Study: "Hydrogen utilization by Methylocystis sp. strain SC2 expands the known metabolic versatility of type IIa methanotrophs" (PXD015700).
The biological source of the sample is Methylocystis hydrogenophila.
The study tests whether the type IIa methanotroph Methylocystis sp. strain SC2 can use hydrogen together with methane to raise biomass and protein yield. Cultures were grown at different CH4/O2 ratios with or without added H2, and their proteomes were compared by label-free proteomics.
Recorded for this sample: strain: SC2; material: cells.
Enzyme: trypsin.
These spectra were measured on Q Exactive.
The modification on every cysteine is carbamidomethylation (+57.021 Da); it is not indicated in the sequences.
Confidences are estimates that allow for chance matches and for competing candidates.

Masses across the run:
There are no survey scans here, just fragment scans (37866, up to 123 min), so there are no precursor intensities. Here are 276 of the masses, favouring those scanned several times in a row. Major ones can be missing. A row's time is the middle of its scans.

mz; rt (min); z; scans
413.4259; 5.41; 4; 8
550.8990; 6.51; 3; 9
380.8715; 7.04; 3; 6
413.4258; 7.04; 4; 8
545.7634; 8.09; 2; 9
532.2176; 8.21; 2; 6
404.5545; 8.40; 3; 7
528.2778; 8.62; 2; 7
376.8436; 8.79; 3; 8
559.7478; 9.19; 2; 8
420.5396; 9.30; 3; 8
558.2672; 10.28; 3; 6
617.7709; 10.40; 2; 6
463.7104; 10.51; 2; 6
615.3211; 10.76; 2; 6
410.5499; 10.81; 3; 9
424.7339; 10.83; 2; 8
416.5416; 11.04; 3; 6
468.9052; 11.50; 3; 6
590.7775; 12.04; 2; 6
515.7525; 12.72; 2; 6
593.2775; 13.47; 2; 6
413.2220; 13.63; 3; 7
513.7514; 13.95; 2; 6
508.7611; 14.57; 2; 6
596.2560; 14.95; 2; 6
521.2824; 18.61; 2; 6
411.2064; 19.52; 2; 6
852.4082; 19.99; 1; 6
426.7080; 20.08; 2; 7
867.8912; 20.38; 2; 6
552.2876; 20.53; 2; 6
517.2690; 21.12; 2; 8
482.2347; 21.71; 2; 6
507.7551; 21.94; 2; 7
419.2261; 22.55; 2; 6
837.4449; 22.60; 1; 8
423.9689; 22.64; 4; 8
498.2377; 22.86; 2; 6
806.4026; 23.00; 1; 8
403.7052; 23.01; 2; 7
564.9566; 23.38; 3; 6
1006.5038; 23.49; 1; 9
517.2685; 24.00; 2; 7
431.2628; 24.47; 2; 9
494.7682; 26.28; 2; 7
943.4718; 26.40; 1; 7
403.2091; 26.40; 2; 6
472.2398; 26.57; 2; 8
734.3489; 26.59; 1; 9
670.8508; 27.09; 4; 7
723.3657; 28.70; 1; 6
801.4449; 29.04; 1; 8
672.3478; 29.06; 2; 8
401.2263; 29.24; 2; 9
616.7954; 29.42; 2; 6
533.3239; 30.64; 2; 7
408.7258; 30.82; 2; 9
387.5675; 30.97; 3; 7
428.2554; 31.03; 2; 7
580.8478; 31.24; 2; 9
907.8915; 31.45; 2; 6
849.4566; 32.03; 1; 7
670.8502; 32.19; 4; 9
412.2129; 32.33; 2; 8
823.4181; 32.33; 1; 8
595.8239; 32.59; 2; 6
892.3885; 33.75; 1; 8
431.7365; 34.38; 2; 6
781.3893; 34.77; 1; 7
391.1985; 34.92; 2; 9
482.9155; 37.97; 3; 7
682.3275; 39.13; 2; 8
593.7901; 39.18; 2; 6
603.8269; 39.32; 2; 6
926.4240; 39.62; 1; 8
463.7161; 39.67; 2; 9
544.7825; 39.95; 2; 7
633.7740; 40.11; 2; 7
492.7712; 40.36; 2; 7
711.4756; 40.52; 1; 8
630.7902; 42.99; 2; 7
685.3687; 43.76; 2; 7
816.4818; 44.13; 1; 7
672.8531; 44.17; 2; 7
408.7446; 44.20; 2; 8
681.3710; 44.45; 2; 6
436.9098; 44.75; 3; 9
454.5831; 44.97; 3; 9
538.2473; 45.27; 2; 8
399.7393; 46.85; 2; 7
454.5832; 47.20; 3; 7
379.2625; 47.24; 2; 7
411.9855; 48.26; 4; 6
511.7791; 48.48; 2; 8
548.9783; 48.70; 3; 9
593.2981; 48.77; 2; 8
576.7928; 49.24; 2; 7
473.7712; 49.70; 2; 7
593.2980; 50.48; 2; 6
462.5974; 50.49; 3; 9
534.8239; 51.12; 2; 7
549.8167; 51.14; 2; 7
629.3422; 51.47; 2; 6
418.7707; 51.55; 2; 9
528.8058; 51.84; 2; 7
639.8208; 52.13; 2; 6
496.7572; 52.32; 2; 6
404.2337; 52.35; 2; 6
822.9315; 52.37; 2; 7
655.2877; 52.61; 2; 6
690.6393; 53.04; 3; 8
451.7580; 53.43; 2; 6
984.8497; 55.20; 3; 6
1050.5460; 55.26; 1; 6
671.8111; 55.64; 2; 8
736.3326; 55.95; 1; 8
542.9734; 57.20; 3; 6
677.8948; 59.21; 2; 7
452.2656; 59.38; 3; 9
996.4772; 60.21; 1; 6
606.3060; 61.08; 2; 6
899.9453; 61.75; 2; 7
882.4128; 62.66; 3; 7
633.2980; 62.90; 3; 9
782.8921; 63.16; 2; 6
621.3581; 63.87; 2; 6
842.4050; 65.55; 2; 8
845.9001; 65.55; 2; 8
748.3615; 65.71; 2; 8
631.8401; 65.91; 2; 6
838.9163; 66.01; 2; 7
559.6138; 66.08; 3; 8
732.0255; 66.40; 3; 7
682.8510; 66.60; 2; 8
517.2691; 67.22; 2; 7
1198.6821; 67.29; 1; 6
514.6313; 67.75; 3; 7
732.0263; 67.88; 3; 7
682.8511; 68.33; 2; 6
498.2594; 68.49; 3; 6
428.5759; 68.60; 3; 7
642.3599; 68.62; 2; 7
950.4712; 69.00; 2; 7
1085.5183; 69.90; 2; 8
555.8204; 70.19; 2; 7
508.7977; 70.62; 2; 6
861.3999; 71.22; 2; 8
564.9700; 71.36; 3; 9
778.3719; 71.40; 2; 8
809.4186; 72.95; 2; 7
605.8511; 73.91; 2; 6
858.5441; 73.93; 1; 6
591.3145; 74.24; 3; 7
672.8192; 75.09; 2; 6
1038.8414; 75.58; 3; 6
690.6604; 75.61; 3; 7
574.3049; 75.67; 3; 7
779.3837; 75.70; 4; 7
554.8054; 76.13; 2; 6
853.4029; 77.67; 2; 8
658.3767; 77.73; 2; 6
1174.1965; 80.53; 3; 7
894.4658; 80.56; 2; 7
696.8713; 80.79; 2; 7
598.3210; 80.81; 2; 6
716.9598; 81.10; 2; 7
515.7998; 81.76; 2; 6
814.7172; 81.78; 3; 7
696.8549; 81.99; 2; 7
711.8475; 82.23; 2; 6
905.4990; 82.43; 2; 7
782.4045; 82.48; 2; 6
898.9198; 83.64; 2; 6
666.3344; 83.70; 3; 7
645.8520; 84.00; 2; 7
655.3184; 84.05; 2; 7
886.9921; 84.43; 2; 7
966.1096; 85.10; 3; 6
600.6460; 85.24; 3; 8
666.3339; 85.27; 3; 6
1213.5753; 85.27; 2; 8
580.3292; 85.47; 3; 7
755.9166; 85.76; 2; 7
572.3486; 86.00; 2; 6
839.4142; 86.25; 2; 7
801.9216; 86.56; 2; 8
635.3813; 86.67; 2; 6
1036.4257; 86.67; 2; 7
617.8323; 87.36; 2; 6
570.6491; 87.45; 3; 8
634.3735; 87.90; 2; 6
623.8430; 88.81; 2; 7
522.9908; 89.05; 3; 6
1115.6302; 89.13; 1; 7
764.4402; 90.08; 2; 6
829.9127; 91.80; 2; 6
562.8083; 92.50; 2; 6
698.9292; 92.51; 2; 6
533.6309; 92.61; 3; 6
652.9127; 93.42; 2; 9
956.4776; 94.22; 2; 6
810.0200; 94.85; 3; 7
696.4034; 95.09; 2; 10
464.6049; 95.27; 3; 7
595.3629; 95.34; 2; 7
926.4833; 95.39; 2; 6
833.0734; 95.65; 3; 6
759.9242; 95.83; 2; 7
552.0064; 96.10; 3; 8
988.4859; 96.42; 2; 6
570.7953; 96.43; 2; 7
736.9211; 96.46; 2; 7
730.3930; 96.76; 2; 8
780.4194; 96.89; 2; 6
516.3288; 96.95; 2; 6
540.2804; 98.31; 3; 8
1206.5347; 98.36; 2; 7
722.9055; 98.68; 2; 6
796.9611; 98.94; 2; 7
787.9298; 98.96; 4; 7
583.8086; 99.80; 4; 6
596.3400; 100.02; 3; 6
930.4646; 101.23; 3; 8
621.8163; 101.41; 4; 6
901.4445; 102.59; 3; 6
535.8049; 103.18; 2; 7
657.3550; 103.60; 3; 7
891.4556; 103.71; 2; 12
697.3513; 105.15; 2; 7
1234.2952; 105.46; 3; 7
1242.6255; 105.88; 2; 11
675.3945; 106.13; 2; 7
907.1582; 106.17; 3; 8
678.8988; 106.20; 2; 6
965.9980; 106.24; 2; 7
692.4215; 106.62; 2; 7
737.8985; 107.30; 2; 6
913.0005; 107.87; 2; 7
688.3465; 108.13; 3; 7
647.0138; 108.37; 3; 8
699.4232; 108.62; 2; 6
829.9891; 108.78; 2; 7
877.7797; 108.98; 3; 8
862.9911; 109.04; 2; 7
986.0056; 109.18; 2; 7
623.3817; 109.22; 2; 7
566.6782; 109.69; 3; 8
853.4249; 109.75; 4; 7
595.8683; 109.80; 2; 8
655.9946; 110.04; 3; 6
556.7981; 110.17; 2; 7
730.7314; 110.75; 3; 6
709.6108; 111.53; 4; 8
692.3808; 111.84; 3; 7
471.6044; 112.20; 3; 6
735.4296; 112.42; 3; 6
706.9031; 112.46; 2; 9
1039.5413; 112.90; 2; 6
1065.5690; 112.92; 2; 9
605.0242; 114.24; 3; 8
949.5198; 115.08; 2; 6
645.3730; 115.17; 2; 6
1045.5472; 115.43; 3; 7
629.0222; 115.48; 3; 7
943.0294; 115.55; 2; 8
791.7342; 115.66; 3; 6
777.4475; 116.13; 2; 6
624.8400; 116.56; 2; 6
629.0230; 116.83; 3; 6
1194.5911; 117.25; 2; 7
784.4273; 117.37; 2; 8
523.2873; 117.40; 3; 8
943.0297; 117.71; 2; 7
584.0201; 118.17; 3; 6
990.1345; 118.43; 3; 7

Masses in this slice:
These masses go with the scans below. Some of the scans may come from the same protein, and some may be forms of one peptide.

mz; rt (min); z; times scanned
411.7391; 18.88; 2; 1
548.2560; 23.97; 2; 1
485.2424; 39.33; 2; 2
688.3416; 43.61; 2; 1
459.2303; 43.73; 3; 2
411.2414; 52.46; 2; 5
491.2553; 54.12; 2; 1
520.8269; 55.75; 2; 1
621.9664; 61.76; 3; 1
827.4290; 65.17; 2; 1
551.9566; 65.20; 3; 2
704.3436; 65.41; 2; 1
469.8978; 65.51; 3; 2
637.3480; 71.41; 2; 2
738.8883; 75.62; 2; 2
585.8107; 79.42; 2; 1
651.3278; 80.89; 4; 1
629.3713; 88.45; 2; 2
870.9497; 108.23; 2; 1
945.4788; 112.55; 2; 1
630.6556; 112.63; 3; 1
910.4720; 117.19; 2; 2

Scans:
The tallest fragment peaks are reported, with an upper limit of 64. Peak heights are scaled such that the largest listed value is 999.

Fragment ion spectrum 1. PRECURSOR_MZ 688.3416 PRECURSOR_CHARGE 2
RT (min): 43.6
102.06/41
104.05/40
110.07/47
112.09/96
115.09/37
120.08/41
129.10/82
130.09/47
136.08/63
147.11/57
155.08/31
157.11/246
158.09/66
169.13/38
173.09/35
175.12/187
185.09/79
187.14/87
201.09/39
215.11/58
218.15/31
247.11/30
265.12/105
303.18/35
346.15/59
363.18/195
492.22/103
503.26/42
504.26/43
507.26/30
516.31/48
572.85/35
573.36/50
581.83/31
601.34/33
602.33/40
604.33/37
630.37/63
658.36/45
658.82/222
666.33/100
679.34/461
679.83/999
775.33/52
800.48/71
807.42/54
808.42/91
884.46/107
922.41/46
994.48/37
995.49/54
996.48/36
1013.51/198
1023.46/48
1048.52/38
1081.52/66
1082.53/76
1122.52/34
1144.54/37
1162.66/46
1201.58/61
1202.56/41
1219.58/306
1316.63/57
Assignment: RPVTFGPEEMGR (prob. 99%)
Peak annotations:
- 175.12: y1 +R
- 363.18: y3 +MG
- 492.22: y4 +E
- 775.33: y7 +GPE
- 922.41: y8 +F
- 1023.46: y9 +T
- 1122.52: y10 +V
- 1219.58: y11 +P
- 601.34: b5
- 658.36: b6 +G
- 884.46: b8 +PE
- 1013.51: b9 +E
- 507.26: b9^2+
- 1144.54: b10 +M
- 1201.58: b11 +G
- 157.11: y1-H2O
- 158.09: y1-NH3
- 215.11: y2-NH3
- 346.15: y3-NH3
- 1202.56: y11-NH3
- 995.49: b9-H2O
- 996.48: b9-NH3
- 679.34: prec-H2O^2+
- 679.83: prec-NH3^2+
- 155.08: int. GP
- 102.06: E immonium
- 104.05: M immonium
- 112.09: R-NH3 immonium
- 120.08: F immonium

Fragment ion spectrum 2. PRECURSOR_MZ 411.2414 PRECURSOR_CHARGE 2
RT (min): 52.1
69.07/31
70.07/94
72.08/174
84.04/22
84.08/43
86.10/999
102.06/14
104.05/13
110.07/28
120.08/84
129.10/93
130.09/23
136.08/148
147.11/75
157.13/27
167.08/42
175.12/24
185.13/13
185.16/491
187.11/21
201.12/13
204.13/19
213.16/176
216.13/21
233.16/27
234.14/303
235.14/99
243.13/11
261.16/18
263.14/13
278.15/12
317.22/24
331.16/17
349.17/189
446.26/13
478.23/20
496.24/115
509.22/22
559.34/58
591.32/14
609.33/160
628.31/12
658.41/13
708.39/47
Assignment: YVIELGK (prob. 95%)
Peak annotations:
- 147.11: y1 +K
- 204.13: y2 +G
- 317.22: y3 +L
- 446.26: y4 +E
- 559.34: y5 +I
- 658.41: y6 +V
- 263.14: b2 +YV
- 129.10: y1-H2O
- 130.09: y1-NH3
- 187.11: y2-NH3
- 235.14: a2
- 185.16: int. VI-CO
- 213.16: int. VI
- 243.13: int. IE
- 72.08: V immonium
- 84.04: E-H2O immonium
- 84.08: K-NH3 immonium
- 86.10: L/I immonium
- 102.06: E immonium
- 136.08: Y immonium

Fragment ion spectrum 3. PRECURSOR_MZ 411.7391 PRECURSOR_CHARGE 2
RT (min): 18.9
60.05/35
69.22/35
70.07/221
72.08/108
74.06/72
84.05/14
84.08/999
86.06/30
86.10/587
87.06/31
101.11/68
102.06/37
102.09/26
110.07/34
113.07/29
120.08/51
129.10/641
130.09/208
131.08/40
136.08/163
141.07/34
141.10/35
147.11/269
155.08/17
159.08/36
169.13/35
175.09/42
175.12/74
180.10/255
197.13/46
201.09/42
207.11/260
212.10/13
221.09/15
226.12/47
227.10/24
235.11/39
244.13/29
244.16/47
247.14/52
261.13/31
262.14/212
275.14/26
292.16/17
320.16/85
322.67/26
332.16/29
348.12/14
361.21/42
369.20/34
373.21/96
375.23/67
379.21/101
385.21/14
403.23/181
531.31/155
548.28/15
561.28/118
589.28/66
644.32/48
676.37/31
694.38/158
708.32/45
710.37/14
Assignment: KYGVIDK (prob. 99%)
Peak annotations:
- 147.11: y1 +K
- 262.14: y2 +D
- 375.23: y3 +I
- 531.31: y5 +GV
- 694.38: y6 +Y
- 292.16: b2 +KY
- 676.37: b6
- 129.10: y1-H2O
- 130.09: y1-NH3
- 244.13: y2-H2O
- 275.14: b2-NH3
- 332.16: b3-NH3
- 101.11: a1
- 403.23: prec-NH3^2+
- 320.16: int. YGV
- 385.21: int. GVID
- 72.08: V immonium
- 84.08: K-NH3 immonium
- 86.10: L/I immonium
- 136.08: Y immonium

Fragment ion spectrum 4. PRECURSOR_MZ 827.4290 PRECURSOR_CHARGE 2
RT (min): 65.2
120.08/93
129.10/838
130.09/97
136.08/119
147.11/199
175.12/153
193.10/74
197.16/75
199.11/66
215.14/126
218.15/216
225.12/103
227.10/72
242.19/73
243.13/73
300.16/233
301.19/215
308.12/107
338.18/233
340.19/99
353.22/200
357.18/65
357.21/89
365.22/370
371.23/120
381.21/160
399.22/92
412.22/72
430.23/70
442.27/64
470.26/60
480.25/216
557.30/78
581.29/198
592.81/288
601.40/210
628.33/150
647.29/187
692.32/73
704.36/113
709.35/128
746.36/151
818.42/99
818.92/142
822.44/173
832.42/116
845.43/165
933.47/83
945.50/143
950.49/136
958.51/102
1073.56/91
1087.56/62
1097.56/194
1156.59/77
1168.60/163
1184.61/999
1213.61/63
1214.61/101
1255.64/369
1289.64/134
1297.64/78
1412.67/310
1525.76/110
Assignment: ELGVAPEIVVGHDYR (prob. 99%)
Peak annotations:
- 175.12: y1 +R
- 338.18: y2 +Y
- 647.29: y5 +GHD
- 746.36: y6 +V
- 845.43: y7 +V
- 958.51: y8 +I
- 1087.56: y9 +E
- 1184.61: y10 +P
- 592.81: y10^2+
- 1255.64: y11 +A
- 628.33: y11^2+
- 243.13: b2 +EL
- 300.16: b3 +G
- 399.22: b4 +V
- 470.26: b5 +A
- 225.12: b2-H2O
- 381.21: b4-H2O
- 215.14: a2
- 371.23: a4
- 442.27: a5
- 818.42: prec-H2O^2+
- 818.92: prec-NH3^2+
- 340.19: int. PEI
- 136.08: Y immonium

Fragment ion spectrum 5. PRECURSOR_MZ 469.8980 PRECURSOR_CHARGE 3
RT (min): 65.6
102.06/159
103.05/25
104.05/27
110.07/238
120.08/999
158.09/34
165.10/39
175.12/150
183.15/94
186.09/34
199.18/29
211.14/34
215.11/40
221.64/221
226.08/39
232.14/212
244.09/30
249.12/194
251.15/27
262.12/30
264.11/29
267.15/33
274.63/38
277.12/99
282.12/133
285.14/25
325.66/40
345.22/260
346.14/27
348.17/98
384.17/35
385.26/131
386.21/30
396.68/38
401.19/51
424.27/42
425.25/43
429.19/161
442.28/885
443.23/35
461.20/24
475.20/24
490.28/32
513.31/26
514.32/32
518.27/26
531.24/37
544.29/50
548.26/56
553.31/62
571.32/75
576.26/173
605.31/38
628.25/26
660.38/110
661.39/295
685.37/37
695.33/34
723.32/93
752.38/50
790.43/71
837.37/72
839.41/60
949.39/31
Assignment: SGHFFFNEPIGR (prob. 99%)
Peak annotations:
- 175.12: y1 +R
- 232.14: y2 +G
- 345.22: y3 +I
- 442.28: y4 +P
- 221.64: y4^2+
- 571.32: y5 +E
- 685.37: y6 +N
- 282.12: b3 +SGH
- 429.19: b4 +F
- 576.26: b5 +F
- 723.32: b6 +F
- 837.37: b7 +N
- 158.09: y1-NH3
- 215.11: y2-NH3
- 424.27: y4-H2O
- 425.25: y4-NH3
- 553.31: y5-H2O
- 264.11: b3-H2O
- 949.39: b8-NH3
- 475.20: b8-NH3^2+
- 401.19: a4
- 548.26: a5
- 695.33: a6
- 183.15: int. PI-CO
- 211.14: int. PI
- 226.08: int. NE-H2O
- 244.09: int. NE
- 262.12: int. FN
- 285.14: int. HF
- 102.06: E immonium
- 110.07: H immonium
- 120.08: F immonium

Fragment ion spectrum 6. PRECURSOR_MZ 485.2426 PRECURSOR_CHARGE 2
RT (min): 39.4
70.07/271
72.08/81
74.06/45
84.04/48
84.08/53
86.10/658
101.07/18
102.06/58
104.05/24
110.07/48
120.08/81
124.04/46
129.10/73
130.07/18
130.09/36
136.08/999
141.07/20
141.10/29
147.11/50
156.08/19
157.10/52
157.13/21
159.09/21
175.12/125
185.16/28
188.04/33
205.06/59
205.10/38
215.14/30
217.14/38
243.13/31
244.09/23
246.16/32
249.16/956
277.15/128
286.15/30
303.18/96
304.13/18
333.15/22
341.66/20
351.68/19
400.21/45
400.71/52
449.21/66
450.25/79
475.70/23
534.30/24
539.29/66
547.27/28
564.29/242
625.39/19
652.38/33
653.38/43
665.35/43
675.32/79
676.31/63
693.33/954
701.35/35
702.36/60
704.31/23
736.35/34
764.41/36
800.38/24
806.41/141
Assignment: YIENFGAR (prob. 99%)
Peak annotations:
- 175.12: y1 +R
- 246.16: y2 +A
- 303.18: y3 +G
- 450.25: y4 +F
- 564.29: y5 +N
- 693.33: y6 +E
- 806.41: y7 +I
- 277.15: b2 +YI
- 286.15: y3-NH3
- 547.27: y5-NH3
- 675.32: y6-H2O
- 676.31: y6-NH3
- 249.16: a2
- 215.14: int. IE-CO
- 243.13: int. IE
- 244.09: int. EN
- 84.04: E-H2O immonium
- 86.10: L/I immonium
- 102.06: E immonium
- 120.08: F immonium
- 136.08: Y immonium

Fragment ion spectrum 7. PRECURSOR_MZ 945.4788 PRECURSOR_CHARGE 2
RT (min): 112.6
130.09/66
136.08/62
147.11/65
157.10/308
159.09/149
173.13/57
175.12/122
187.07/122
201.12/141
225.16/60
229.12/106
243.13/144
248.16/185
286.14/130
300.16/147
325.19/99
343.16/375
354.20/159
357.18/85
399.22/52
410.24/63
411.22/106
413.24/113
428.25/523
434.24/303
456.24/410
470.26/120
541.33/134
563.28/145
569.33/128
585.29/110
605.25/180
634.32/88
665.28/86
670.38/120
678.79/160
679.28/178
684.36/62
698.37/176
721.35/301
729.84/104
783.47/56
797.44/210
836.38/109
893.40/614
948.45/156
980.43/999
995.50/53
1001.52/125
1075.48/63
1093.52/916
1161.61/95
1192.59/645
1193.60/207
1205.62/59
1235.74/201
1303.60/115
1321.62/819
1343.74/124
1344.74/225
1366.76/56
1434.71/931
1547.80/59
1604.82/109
Assignment: GVEGIIEVLSGDSAEWTK (prob. 99%)
Peak annotations:
- 147.11: y1 +K
- 248.16: y2 +T
- 434.24: y3 +W
- 563.28: y4 +E
- 634.32: y5 +A
- 721.35: y6 +S
- 836.38: y7 +D
- 893.40: y8 +G
- 980.43: y9 +S
- 1093.52: y10 +L
- 1192.59: y11 +V
- 1321.62: y12 +E
- 1434.71: y13 +I
- 1547.80: y14 +I
- 1604.82: y15 +G
- 157.10: b2 +GV
- 286.14: b3 +E
- 343.16: b4 +G
- 456.24: b5 +I
- 569.33: b6 +I
- 698.37: b7 +E
- 797.44: b8 +V
- 130.09: y1-NH3
- 428.25: a5
- 541.33: a6
- 670.38: a7
- 173.13: int. LS-CO
- 187.07: int. EG
- 201.12: int. LS
- 229.12: int. VE
- 243.13: int. IE
- 300.16: int. EGI
- 399.22: int. VEGI
- 413.24: int. EGII
- 159.09: W immonium

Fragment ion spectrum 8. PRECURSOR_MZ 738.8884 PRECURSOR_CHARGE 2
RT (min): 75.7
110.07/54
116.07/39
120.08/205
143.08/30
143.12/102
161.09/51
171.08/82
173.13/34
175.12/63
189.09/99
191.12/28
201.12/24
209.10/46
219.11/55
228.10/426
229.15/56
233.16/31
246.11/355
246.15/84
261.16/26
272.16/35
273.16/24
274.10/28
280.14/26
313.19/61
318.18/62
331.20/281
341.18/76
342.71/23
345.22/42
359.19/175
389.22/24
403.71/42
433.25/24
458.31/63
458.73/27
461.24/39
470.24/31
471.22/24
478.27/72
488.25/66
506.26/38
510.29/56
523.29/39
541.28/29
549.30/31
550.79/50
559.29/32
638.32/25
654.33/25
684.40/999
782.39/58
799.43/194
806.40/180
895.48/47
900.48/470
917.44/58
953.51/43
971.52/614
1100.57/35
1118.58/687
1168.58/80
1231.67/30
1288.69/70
Assignment: STGLFATDPELVAR (prob. 99%)
Peak annotations:
- 175.12: y1 +R
- 246.15: y2 +A
- 345.22: y3 +V
- 458.31: y4 +L
- 684.40: y6 +PE
- 799.43: y7 +D
- 900.48: y8 +T
- 971.52: y9 +A
- 1118.58: y10 +F
- 1231.67: y11 +L
- 1288.69: y12 +G
- 189.09: b2 +ST
- 246.11: b3 +G
- 359.19: b4 +L
- 506.26: b5 +F
- 953.51: y9-H2O
- 1100.57: y10-H2O
- 550.79: y10-H2O^2+
- 171.08: b2-H2O
- 228.10: b3-H2O
- 341.18: b4-H2O
- 488.25: b5-H2O
- 559.29: b6-H2O
- 161.09: a2
- 331.20: a4
- 478.27: a5
- 191.12: int. FA-CO
- 219.11: int. FA
- 233.16: int. LF-CO
- 261.16: int. LF
- 272.16: int. TGL
- 318.18: int. GLF
- 389.22: int. GLFA
- 433.25: int. LFAT
- 510.29: int. PELVA
- 120.08: F immonium

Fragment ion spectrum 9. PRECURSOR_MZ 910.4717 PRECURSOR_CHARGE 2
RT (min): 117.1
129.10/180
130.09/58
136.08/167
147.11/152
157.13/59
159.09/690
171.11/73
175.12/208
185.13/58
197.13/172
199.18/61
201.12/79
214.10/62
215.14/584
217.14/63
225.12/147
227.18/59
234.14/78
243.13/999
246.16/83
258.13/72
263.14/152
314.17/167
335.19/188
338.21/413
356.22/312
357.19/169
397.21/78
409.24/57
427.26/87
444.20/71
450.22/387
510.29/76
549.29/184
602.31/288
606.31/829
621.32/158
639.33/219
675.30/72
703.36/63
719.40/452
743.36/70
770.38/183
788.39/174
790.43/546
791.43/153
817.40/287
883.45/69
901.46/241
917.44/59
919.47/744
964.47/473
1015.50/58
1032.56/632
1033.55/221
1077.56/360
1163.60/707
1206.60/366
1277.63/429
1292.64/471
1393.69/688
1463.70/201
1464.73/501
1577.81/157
Assignment: EILATEMLEALGVDTSK (prob. 99%)
Peak annotations:
- 147.11: y1 +K
- 234.14: y2 +S
- 335.19: y3 +T
- 450.22: y4 +D
- 549.29: y5 +V
- 606.31: y6 +G
- 719.40: y7 +L
- 790.43: y8 +A
- 919.47: y9 +E
- 1032.56: y10 +L
- 1163.60: y11 +M
- 1292.64: y12 +E
- 1393.69: y13 +T
- 1464.73: y14 +A
- 1577.81: y15 +L
- 243.13: b2 +EI
- 356.22: b3 +L
- 427.26: b4 +A
- 788.39: b7 +TEM
- 901.46: b8 +L
- 129.10: y1-H2O
- 130.09: y1-NH3
- 225.12: b2-H2O
- 338.21: b3-H2O
- 409.24: b4-H2O
- 510.29: b5-H2O
- 639.33: b6-H2O
- 770.38: b7-H2O
- 215.14: a2
- 157.13: int. LA-CO
- 171.11: int. LG
- 185.13: int. LA
- 199.18: int. IL-CO
- 227.18: int. IL
- 314.17: int. LEA

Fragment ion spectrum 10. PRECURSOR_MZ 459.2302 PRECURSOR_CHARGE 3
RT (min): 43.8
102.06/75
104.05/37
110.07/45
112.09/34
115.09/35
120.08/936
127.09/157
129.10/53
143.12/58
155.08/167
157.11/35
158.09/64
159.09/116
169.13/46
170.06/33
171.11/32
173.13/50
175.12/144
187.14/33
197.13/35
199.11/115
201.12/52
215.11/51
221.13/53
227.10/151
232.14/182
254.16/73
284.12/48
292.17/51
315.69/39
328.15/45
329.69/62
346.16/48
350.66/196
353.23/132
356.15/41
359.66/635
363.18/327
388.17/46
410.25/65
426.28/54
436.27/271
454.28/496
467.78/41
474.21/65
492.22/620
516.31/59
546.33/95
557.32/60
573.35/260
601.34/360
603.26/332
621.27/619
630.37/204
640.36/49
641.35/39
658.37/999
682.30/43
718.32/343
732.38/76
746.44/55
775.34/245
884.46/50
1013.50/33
The same neutral mass as scan 1, in a different charge state and at about the same time. Recurring here: that scan's b5, b6, b8, b9, y1, y3, y4 and y7.
Assignment: RPVTFGPEEMGR (prob. 99%)
Peak annotations:
- 175.12: y1 +R
- 232.14: y2 +G
- 363.18: y3 +M
- 492.22: y4 +E
- 621.27: y5 +E
- 718.32: y6 +P
- 359.66: y6^2+
- 775.34: y7 +G
- 388.17: y7^2+
- 254.16: b2 +RP
- 353.23: b3 +V
- 454.28: b4 +T
- 601.34: b5 +F
- 658.37: b6 +G
- 329.69: b6^2+
- 884.46: b8 +PE
- 1013.50: b9 +E
- 157.11: y1-H2O
- 158.09: y1-NH3
- 215.11: y2-NH3
- 346.16: y3-NH3
- 474.21: y4-H2O
- 603.26: y5-H2O
- 350.66: y6-H2O^2+
- 436.27: b4-H2O
- 292.17: b5-H2O^2+
- 640.36: b6-H2O
- 426.28: a4
- 573.35: a5
- 630.37: a6
- 127.09: int. GP-CO
- 155.08: int. GP
- 169.13: int. PV-CO
- 173.13: int. VT-CO
- 197.13: int. PV
- 199.11: int. PE-CO
- 201.12: int. VT
- 227.10: int. PE
- 284.12: int. GPE
- 356.15: int. PEE
- 102.06: E immonium
- 104.05: M immonium
- 112.09: R-NH3 immonium
- 120.08: F immonium

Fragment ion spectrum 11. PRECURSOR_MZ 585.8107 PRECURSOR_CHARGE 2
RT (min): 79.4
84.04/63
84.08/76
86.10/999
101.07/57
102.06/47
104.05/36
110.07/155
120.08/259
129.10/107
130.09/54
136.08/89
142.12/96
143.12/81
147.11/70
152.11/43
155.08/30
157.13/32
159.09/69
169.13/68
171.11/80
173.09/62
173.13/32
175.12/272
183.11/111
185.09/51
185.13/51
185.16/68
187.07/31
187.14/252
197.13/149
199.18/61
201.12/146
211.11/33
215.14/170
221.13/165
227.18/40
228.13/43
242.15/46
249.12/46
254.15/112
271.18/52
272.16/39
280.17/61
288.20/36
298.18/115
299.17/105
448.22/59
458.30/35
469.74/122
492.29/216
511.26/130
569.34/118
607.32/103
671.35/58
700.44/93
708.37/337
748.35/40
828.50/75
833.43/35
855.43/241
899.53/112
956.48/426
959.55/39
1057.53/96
Assignment: LTTFTDFGLR (prob. 99%)
Peak annotations:
- 175.12: y1 +R
- 288.20: y2 +L
- 492.29: y4 +FG
- 607.32: y5 +D
- 708.37: y6 +T
- 855.43: y7 +F
- 956.48: y8 +T
- 1057.53: y9 +T
- 215.14: b2 +LT
- 271.18: y2-NH3
- 469.74: y8-H2O^2+
- 197.13: b2-H2O
- 298.18: b3-H2O
- 187.14: a2
- 143.12: int. GL-CO
- 171.11: int. GL
- 221.13: int. TF-CO
- 249.12: int. TF
- 86.10: L/I immonium
- 120.08: F immonium

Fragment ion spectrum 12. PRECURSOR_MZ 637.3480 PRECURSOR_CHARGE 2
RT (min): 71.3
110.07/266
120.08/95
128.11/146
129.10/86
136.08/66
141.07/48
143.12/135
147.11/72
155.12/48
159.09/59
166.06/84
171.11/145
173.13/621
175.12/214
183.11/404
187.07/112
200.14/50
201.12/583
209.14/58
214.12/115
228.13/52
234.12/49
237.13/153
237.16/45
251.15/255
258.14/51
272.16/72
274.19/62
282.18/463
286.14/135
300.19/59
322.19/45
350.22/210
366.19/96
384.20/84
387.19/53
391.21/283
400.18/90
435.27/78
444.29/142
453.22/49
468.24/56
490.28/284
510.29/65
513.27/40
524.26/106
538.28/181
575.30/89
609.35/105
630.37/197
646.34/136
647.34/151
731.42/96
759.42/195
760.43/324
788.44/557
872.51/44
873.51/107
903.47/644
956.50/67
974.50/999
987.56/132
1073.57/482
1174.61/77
Assignment: VTVADGTWGLVR (prob. 99%)
Peak annotations:
- 175.12: y1 +R
- 274.19: y2 +V
- 444.29: y4 +GL
- 630.37: y5 +W
- 731.42: y6 +T
- 788.44: y7 +G
- 903.47: y8 +D
- 974.50: y9 +A
- 1073.57: y10 +V
- 1174.61: y11 +T
- 201.12: b2 +VT
- 300.19: b3 +V
- 956.50: y9-H2O
- 183.11: b2-H2O
- 282.18: b3-H2O
- 468.24: b5-H2O
- 173.13: a2
- 143.12: int. VA-CO
- 171.11: int. VA
- 187.07: int. AD
- 272.16: int. TVA
- 286.14: int. VAD
- 159.09: W immonium

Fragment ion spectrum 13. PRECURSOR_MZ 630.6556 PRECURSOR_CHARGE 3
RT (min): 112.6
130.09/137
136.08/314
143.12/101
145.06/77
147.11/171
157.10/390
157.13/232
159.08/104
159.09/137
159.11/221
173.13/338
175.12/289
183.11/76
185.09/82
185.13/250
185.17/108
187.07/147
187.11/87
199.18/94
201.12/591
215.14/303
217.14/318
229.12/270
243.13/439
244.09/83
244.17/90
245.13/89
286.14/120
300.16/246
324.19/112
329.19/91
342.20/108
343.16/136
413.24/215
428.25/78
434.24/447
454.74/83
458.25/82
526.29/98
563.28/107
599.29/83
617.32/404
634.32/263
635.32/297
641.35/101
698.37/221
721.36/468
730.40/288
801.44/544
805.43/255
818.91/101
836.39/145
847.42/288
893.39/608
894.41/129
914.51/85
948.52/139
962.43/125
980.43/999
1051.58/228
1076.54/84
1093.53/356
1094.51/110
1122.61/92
Same neutral mass as scan 7, at another charge and at about the same time. Recurring here: scan 7's y3, y4, y5, y6, y7, y8, y9 and y10.
Assignment: GVEGIIEVLSGDSAEWTK (prob. 99%)
Peak annotations:
- 147.11: y1 +K
- 434.24: y3 +WT
- 563.28: y4 +E
- 634.32: y5 +A
- 721.36: y6 +S
- 836.39: y7 +D
- 893.39: y8 +G
- 980.43: y9 +S
- 1093.53: y10 +L
- 157.10: b2 +GV
- 286.14: b3 +E
- 343.16: b4 +G
- 698.37: b7 +IIE
- 130.09: y1-NH3
- 962.43: y9-H2O
- 300.16: int. EGI
- 324.19: int. IEV-H2O
- 342.20: int. IEV
- 159.09: W immonium

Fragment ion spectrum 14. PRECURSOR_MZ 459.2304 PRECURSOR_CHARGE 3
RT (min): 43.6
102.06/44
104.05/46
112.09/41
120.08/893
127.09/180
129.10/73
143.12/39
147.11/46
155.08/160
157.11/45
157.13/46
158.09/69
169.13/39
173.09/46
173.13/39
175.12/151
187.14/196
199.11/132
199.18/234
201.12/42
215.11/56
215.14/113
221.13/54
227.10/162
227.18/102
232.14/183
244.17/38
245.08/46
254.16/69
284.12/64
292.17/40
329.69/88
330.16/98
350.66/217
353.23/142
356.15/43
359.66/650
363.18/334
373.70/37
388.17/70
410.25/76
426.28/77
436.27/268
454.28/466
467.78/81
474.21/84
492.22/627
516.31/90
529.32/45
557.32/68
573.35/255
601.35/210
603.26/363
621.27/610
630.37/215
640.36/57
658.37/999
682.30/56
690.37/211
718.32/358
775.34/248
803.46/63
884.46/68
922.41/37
Same precursor as scan 10 and at about the same time. The peaks in common include scan 10's y2, y3, y4, y5, y6, y6^2+, y7 and y7^2+.
Assignment: RPVTFGPEEMGR (prob. 99%)
Peak annotations:
- 175.12: y1 +R
- 232.14: y2 +G
- 363.18: y3 +M
- 492.22: y4 +E
- 621.27: y5 +E
- 718.32: y6 +P
- 359.66: y6^2+
- 775.34: y7 +G
- 388.17: y7^2+
- 922.41: y8 +F
- 254.16: b2 +RP
- 353.23: b3 +V
- 454.28: b4 +T
- 601.35: b5 +F
- 658.37: b6 +G
- 329.69: b6^2+
- 884.46: b8 +PE
- 157.11: y1-H2O
- 158.09: y1-NH3
- 215.11: y2-NH3
- 474.21: y4-H2O
- 603.26: y5-H2O
- 350.66: y6-H2O^2+
- 436.27: b4-H2O
- 292.17: b5-H2O^2+
- 640.36: b6-H2O
- 426.28: a4
- 573.35: a5
- 630.37: a6
- 127.09: int. GP-CO
- 155.08: int. GP
- 173.13: int. VT-CO
- 199.11: int. PE-CO
- 201.12: int. VT
- 227.10: int. PE
- 284.12: int. GPE
- 356.15: int. PEE
- 102.06: E immonium
- 104.05: M immonium
- 112.09: R-NH3 immonium
- 120.08: F immonium

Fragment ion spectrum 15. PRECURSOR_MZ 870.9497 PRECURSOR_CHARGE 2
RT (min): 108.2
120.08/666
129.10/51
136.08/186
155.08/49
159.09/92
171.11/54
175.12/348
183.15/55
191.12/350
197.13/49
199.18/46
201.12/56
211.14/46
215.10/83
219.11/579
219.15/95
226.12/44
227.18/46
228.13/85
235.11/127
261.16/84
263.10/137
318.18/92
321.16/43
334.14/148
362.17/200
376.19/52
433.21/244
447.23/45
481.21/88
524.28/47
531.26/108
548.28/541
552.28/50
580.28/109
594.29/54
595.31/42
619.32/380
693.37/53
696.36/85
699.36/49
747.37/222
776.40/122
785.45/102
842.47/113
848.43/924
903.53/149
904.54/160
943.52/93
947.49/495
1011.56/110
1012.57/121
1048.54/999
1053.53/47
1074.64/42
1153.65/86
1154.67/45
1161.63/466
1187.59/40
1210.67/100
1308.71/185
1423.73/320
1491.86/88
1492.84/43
Assignment: AFVDFLTVTQAPFER (prob. 99%)
Peak annotations:
- 175.12: y1 +R
- 548.28: y4 +PFE
- 619.32: y5 +A
- 747.37: y6 +Q
- 848.43: y7 +T
- 947.49: y8 +V
- 1048.54: y9 +T
- 1161.63: y10 +L
- 1308.71: y11 +F
- 1423.73: y12 +D
- 219.11: b2 +AF
- 318.18: b3 +V
- 433.21: b4 +D
- 580.28: b5 +F
- 531.26: y4-NH3
- 776.40: b7-H2O
- 191.12: a2
- 552.28: a5
- 201.12: int. TV
- 215.10: int. VD
- 235.11: int. DF-CO
- 261.16: int. FL
- 263.10: int. DF
- 362.17: int. FVD
- 376.19: int. DFL
- 120.08: F immonium

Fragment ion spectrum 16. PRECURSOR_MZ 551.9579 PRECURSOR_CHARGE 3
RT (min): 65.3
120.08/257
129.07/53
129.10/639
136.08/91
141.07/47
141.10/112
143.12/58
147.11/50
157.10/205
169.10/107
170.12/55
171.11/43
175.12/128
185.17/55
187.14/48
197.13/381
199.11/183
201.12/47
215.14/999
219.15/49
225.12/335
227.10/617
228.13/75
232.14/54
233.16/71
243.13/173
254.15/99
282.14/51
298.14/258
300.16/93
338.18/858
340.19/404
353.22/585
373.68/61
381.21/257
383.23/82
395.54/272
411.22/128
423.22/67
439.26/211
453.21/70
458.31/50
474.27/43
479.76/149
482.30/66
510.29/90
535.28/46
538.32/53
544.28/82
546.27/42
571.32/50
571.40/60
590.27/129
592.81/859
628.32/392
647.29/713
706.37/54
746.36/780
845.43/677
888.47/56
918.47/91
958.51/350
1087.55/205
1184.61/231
The same neutral mass as scan 4, in a different charge state and at about the same time. Shared peaks include that scan's y5, y6, y7, y8, y9, y10, y10^2+ and y11^2+.
Assignment: ELGVAPEIVVGHDYR (prob. 99%)
Peak annotations:
- 175.12: y1 +R
- 338.18: y2 +Y
- 453.21: y3 +D
- 590.27: y4 +H
- 647.29: y5 +G
- 746.36: y6 +V
- 373.68: y6^2+
- 845.43: y7 +V
- 423.22: y7^2+
- 958.51: y8 +I
- 479.76: y8^2+
- 1087.55: y9 +E
- 544.28: y9^2+
- 1184.61: y10 +P
- 592.81: y10^2+
- 628.32: y11^2+ +A
- 706.37: y13^2+ +GV
- 243.13: b2 +EL
- 300.16: b3 +G
- 535.28: y9-H2O^2+
- 225.12: b2-H2O
- 282.14: b3-H2O
- 381.21: b4-H2O
- 215.14: a2
- 129.10: int. GV-CO
- 141.10: int. AP-CO
- 143.12: int. LG-CO
- 157.10: int. GV
- 169.10: int. AP
- 171.11: int. LG
- 199.11: int. PE-CO
- 227.10: int. PE
- 228.13: int. GVA
- 298.14: int. APE
- 340.19: int. PEI
- 439.26: int. PEIV
- 538.32: int. PEIVV
- 136.08: Y immonium

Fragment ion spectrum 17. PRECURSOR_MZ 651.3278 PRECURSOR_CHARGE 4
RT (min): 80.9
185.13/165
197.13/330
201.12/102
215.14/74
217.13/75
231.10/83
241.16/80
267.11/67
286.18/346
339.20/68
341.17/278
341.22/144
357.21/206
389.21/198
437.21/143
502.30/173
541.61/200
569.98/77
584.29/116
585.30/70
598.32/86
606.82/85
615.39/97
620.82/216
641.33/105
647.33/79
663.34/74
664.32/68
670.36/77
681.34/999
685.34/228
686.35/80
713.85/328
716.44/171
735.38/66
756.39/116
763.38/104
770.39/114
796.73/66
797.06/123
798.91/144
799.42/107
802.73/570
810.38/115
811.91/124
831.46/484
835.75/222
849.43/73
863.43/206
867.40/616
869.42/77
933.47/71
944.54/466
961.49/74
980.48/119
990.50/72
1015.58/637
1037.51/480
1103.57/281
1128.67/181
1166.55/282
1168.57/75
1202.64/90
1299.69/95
Assignment: PVTELYRPETLHEGLGEPFFDR (prob. 99%)
Peak annotations:
- 437.21: y3 +FDR
- 584.29: y4 +F
- 681.34: y5 +P
- 341.17: y5^2+
- 810.38: y6 +E
- 867.40: y7 +G
- 980.48: y8 +L
- 1037.51: y9 +G
- 1166.55: y10 +E
- 802.73: y20^3+
- 835.75: y21^3+ +V
- 197.13: b2 +PV
- 1299.69: b11
- 811.91: b14^2+ +HEG
- 541.61: b14^3+
- 598.32: b16^3+ +LG
- 961.49: b17^2+ +E
- 641.33: b17^3+
- 863.43: y15-H2O^2+
- 585.30: b10-NH3^2+
- 201.12: int. VT
- 215.14: int. TL
- 231.10: int. TE
- 267.11: int. HE
Probably co-isolated: TAIALDTILNQK (2+, m/z 650.88): b3 286.18, b4 357.21, y3 389.21, y4 502.30, y5 615.39, y7 831.46, y8 944.54, y9 1015.58, y10 1128.67

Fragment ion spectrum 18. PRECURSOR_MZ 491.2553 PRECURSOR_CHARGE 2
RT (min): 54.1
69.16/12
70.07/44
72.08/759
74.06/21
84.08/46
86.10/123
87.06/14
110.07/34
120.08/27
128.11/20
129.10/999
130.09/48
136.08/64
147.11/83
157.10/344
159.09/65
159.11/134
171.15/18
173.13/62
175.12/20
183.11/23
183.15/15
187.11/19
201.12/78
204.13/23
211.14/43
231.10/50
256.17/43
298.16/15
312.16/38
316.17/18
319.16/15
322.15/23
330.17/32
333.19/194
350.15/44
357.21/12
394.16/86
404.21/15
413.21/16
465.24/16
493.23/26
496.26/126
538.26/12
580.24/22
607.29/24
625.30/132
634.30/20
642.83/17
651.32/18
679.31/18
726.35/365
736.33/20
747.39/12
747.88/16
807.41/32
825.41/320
Assignment: GVVTEYWK (prob. 99%)
Peak annotations:
- 147.11: y1 +K
- 333.19: y2 +W
- 496.26: y3 +Y
- 625.30: y4 +E
- 726.35: y5 +T
- 825.41: y6 +V
- 413.21: y6^2+
- 157.10: b2 +GV
- 256.17: b3 +V
- 357.21: b4 +T
- 130.09: y1-NH3
- 316.17: y2-NH3
- 607.29: y4-H2O
- 807.41: y6-H2O
- 404.21: y6-H2O^2+
- 129.10: a2
- 173.13: int. VT-CO
- 183.11: int. VT-H2O
- 201.12: int. VT
- 231.10: int. TE
- 312.16: int. VTE-H2O
- 322.15: int. YW-CO
- 330.17: int. VTE
- 350.15: int. YW
- 394.16: int. TEY
- 493.23: int. VTEY
- 580.24: int. TEYW
- 72.08: V immonium
- 74.06: T immonium
- 84.08: K-NH3 immonium
- 136.08: Y immonium
- 159.09: W immonium

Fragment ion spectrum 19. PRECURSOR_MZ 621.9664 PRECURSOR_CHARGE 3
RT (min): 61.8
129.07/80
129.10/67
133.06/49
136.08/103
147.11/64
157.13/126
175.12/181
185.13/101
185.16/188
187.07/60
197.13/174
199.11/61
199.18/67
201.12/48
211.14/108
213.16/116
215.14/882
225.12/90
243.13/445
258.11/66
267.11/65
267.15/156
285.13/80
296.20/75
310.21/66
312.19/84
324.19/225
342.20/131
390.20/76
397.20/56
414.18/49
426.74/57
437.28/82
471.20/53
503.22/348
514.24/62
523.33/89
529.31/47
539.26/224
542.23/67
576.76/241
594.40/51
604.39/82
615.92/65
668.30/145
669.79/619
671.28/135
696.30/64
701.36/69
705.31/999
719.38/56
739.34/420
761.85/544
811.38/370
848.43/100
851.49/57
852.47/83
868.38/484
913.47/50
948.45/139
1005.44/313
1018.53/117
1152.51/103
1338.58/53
Assignment: EIVLAGEFHEAEGGSYR (prob. 99%)
Peak annotations:
- 175.12: y1 +R
- 539.26: y5
- 668.30: y6 +E
- 739.34: y7 +A
- 868.38: y8 +E
- 1005.44: y9 +H
- 503.22: y9^2+
- 1152.51: y10 +F
- 576.76: y10^2+
- 1338.58: y12 +GE
- 669.79: y12^2+
- 705.31: y13^2+ +A
- 761.85: y14^2+ +L
- 811.38: y15^2+ +V
- 243.13: b2 +EI
- 342.20: b3 +V
- 696.30: y13-H2O^2+
- 225.12: b2-H2O
- 324.19: b3-H2O
- 437.28: b4-H2O
- 215.14: a2
- 129.07: int. AG
- 157.13: int. LA-CO
- 185.13: int. LA
- 185.16: int. IV-CO
- 187.07: int. GE
- 213.16: int. IV
- 258.11: int. AGE
- 267.11: int. HE
- 285.13: int. FH
- 414.18: int. EFH
- 471.20: int. GEFH
- 136.08: Y immonium

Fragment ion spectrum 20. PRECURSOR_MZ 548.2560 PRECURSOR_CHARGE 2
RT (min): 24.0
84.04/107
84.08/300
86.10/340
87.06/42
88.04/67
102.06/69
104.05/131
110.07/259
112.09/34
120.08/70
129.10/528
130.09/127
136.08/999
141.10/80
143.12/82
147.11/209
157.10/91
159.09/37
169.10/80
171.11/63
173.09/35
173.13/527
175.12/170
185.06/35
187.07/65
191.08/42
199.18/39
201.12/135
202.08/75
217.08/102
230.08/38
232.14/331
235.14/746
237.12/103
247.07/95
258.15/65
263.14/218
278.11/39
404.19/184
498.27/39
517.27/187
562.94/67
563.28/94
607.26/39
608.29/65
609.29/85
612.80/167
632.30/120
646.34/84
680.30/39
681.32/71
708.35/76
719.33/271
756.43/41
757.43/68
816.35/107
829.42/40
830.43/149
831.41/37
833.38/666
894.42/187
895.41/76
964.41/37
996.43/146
Assignment: VYNSDLGDGR (prob. 99%)
Peak annotations:
- 175.12: y1 +R
- 232.14: y2 +G
- 404.19: y4 +GD
- 517.27: y5 +L
- 632.30: y6 +D
- 719.33: y7 +S
- 833.38: y8 +N
- 996.43: y9 +Y
- 263.14: b2 +VY
- 816.35: y8-NH3
- 235.14: a2
- 143.12: int. LG-CO
- 171.11: int. LG
- 202.08: int. NS
- 230.08: int. GDG
- 278.11: int. YN
- 86.10: L/I immonium
- 87.06: N immonium
- 88.04: D immonium
- 112.09: R-NH3 immonium
- 136.08: Y immonium

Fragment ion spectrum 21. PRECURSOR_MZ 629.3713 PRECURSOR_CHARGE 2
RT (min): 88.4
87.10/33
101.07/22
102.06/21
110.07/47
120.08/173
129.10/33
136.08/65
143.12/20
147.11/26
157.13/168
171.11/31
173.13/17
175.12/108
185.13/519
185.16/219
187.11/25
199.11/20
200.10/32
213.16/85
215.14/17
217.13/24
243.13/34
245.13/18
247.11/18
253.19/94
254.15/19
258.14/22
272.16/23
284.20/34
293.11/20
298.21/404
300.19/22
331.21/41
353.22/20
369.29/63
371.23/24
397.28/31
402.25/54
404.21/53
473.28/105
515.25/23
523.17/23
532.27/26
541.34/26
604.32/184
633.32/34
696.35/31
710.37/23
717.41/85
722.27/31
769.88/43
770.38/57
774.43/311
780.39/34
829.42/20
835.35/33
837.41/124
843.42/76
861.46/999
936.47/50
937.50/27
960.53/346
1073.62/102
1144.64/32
Assignment: LALVSGLMAAGVR (prob. 99%)
Peak annotations:
- 175.12: y1 +R
- 331.21: y3 +GV
- 402.25: y4 +A
- 473.28: y5 +A
- 604.32: y6 +M
- 717.41: y7 +L
- 774.43: y8 +G
- 861.46: y9 +S
- 960.53: y10 +V
- 1073.62: y11 +L
- 1144.64: y12 +A
- 185.13: b2 +LA
- 298.21: b3 +L
- 397.28: b4 +V
- 541.34: b6 +SG
- 157.13: a2
- 369.29: a4
- 143.12: int. GL-CO
- 171.11: int. GL
- 185.16: int. LV-CO
- 187.11: int. VS
- 200.10: int. AAG
- 213.16: int. LV
- 258.14: int. SGL
- 284.20: int. ALV
- 300.19: int. LVS
- 371.23: int. ALVS

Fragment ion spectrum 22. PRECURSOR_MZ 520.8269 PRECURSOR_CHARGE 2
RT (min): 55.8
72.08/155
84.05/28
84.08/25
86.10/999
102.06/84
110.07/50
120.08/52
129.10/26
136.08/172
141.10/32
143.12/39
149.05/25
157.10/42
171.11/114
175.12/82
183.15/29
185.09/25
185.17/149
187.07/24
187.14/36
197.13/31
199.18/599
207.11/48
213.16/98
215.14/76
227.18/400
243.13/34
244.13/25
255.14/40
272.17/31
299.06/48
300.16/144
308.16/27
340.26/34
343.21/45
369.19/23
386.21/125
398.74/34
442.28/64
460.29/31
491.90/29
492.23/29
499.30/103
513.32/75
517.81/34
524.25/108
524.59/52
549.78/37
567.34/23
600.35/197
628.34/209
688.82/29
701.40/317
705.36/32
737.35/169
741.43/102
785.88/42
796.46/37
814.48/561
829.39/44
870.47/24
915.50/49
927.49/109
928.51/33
Assignment: IILTSAVAPR (prob. 99%)
Peak annotations:
- 175.12: y1 +R
- 272.17: y2 +P
- 343.21: y3 +A
- 442.28: y4 +V
- 513.32: y5 +A
- 600.35: y6 +S
- 701.40: y7 +T
- 814.48: y8 +L
- 227.18: b2 +II
- 340.26: b3 +L
- 255.14: y2-NH3
- 398.74: y8-H2O^2+
- 199.18: a2
- 143.12: int. AV-CO
- 171.11: int. AV
- 187.14: int. LT-CO
- 197.13: int. LT-H2O
- 215.14: int. LT
- 72.08: V immonium
- 86.10: L/I immonium

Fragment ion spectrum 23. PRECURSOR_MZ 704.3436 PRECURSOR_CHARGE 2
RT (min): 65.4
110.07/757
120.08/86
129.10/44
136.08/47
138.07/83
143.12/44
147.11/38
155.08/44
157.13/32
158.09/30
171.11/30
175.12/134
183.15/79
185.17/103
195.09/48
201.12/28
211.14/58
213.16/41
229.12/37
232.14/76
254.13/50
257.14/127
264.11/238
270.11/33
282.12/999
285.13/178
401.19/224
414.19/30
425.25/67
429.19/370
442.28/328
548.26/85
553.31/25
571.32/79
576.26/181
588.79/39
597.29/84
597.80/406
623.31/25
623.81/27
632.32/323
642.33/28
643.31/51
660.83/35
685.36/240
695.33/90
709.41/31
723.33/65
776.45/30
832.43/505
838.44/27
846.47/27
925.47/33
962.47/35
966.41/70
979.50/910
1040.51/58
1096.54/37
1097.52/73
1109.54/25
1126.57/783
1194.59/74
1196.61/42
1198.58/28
Same neutral mass as scan 5, in a different charge state and at about the same time. The peaks in common include that scan's b4, b5, b6, y1, y2, y4, y5 and y6.
Assignment: SGHFFFNEPIGR (prob. 99%)
Peak annotations:
- 175.12: y1 +R
- 232.14: y2 +G
- 442.28: y4 +PI
- 571.32: y5 +E
- 685.36: y6 +N
- 832.43: y7 +F
- 979.50: y8 +F
- 1126.57: y9 +F
- 632.32: y10^2+ +H
- 660.83: y11^2+ +G
- 282.12: b3 +SGH
- 429.19: b4 +F
- 576.26: b5 +F
- 723.33: b6 +F
- 966.41: b8 +NE
- 158.09: y1-NH3
- 425.25: y4-NH3
- 553.31: y5-H2O
- 962.47: y8-NH3
- 1109.54: y9-NH3
- 623.31: y10-H2O^2+
- 264.11: b3-H2O
- 254.13: a3
- 401.19: a4
- 548.26: a5
- 695.33: prec-H2O^2+
- 143.12: int. IG-CO
- 171.11: int. IG
- 183.15: int. PI-CO
- 195.09: int. GH
- 211.14: int. PI
- 257.14: int. HF-CO
- 285.13: int. HF
- 110.07: H immonium
- 120.08: F immonium
- 623.81: y10-H2O^2+ iso1

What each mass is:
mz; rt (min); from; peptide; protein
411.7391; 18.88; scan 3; KYGVIDK; Phosphomannomutase/phosphoglucomutase (A0A3G8M3C4)
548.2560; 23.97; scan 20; VYNSDLGDGR; ydiU
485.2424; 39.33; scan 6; YIENFGAR; Phosphomannomutase/phosphoglucomutase (A0A3G8M3C4)
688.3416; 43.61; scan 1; RPVTFGPEEMGR; Phosphomannomutase/phosphoglucomutase (A0A3G8M3C4)
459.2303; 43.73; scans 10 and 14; RPVTFGPEEMGR; Phosphomannomutase/phosphoglucomutase (A0A3G8M3C4)
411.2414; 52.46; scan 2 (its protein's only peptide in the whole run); YVIELGK; SufE family protein (A0A3G8MAN0) (rests on one peptide)
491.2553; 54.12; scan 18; GVVTEYWK; Phosphomannomutase/phosphoglucomutase (A0A3G8M3C4)
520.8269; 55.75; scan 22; IILTSAVAPR; TPM domain-containing protein (A0ABX6ENE2)
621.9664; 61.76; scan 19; EIVLAGEFHEAEGGSYR; Phosphomannomutase/phosphoglucomutase (A0A3G8M3C4)
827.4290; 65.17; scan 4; ELGVAPEIVVGHDYR; Phosphomannomutase/phosphoglucomutase (A0A3G8M3C4)
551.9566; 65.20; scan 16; ELGVAPEIVVGHDYR; Phosphomannomutase/phosphoglucomutase (A0A3G8M3C4)
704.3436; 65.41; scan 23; SGHFFFNEPIGR; Phosphomannomutase/phosphoglucomutase (A0A3G8M3C4)
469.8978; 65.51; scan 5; SGHFFFNEPIGR; Phosphomannomutase/phosphoglucomutase (A0A3G8M3C4)
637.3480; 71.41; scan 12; VTVADGTWGLVR; Phosphomannomutase/phosphoglucomutase (A0A3G8M3C4)
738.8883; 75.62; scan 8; STGLFATDPELVAR; Phosphomannomutase/phosphoglucomutase (A0A3G8M3C4)
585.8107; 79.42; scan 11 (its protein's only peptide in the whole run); LTTFTDFGLR; Rrf2 family transcriptional regulator (A0ABX6EMS6) (rests on one peptide)
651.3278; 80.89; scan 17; PVTELYRPETLHEGLGEPFFDR; ydiU
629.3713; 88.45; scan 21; LALVSGLMAAGVR; Phosphomannomutase/phosphoglucomutase (A0A3G8M3C4)
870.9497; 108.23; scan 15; AFVDFLTVTQAPFER; ydiU
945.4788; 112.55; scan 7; GVEGIIEVLSGDSAEWTK; TPM domain-containing protein (A0ABX6ENE2)
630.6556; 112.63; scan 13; GVEGIIEVLSGDSAEWTK; TPM domain-containing protein (A0ABX6ENE2)
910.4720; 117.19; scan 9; EILATEMLEALGVDTSK; ydiU

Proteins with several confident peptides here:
- Scans 1, 3, 4, 5, 6, 8, 10, 12, 14, 16, 18, 19, 21 and 23: 10 peptides of Phosphomannomutase/phosphoglucomutase (EHO51_05065, A0A3G8M3C4, Methylocystis rosea). These scans cover residues 58-72, 80-92, 137-148, 151-175, 303-324, 346-357, 406-412 and 443-454 of its 499 residues.
- Scans 7, 13 and 22: 2 peptides of TPM domain-containing protein (F7D13_13380, A0ABX6ENE2, Methylocystis rosea). These scans cover residues 127-136 and 149-166 of its 262 residues.
- Scans 9, 15, 17 and 20: 4 peptides of Protein nucleotidyltransferase YdiU (ydiU, A0A3G8M1X1, Methylocystis rosea). These scans cover residues 2-23, 84-93, 137-153 and 361-375 of its 471 residues.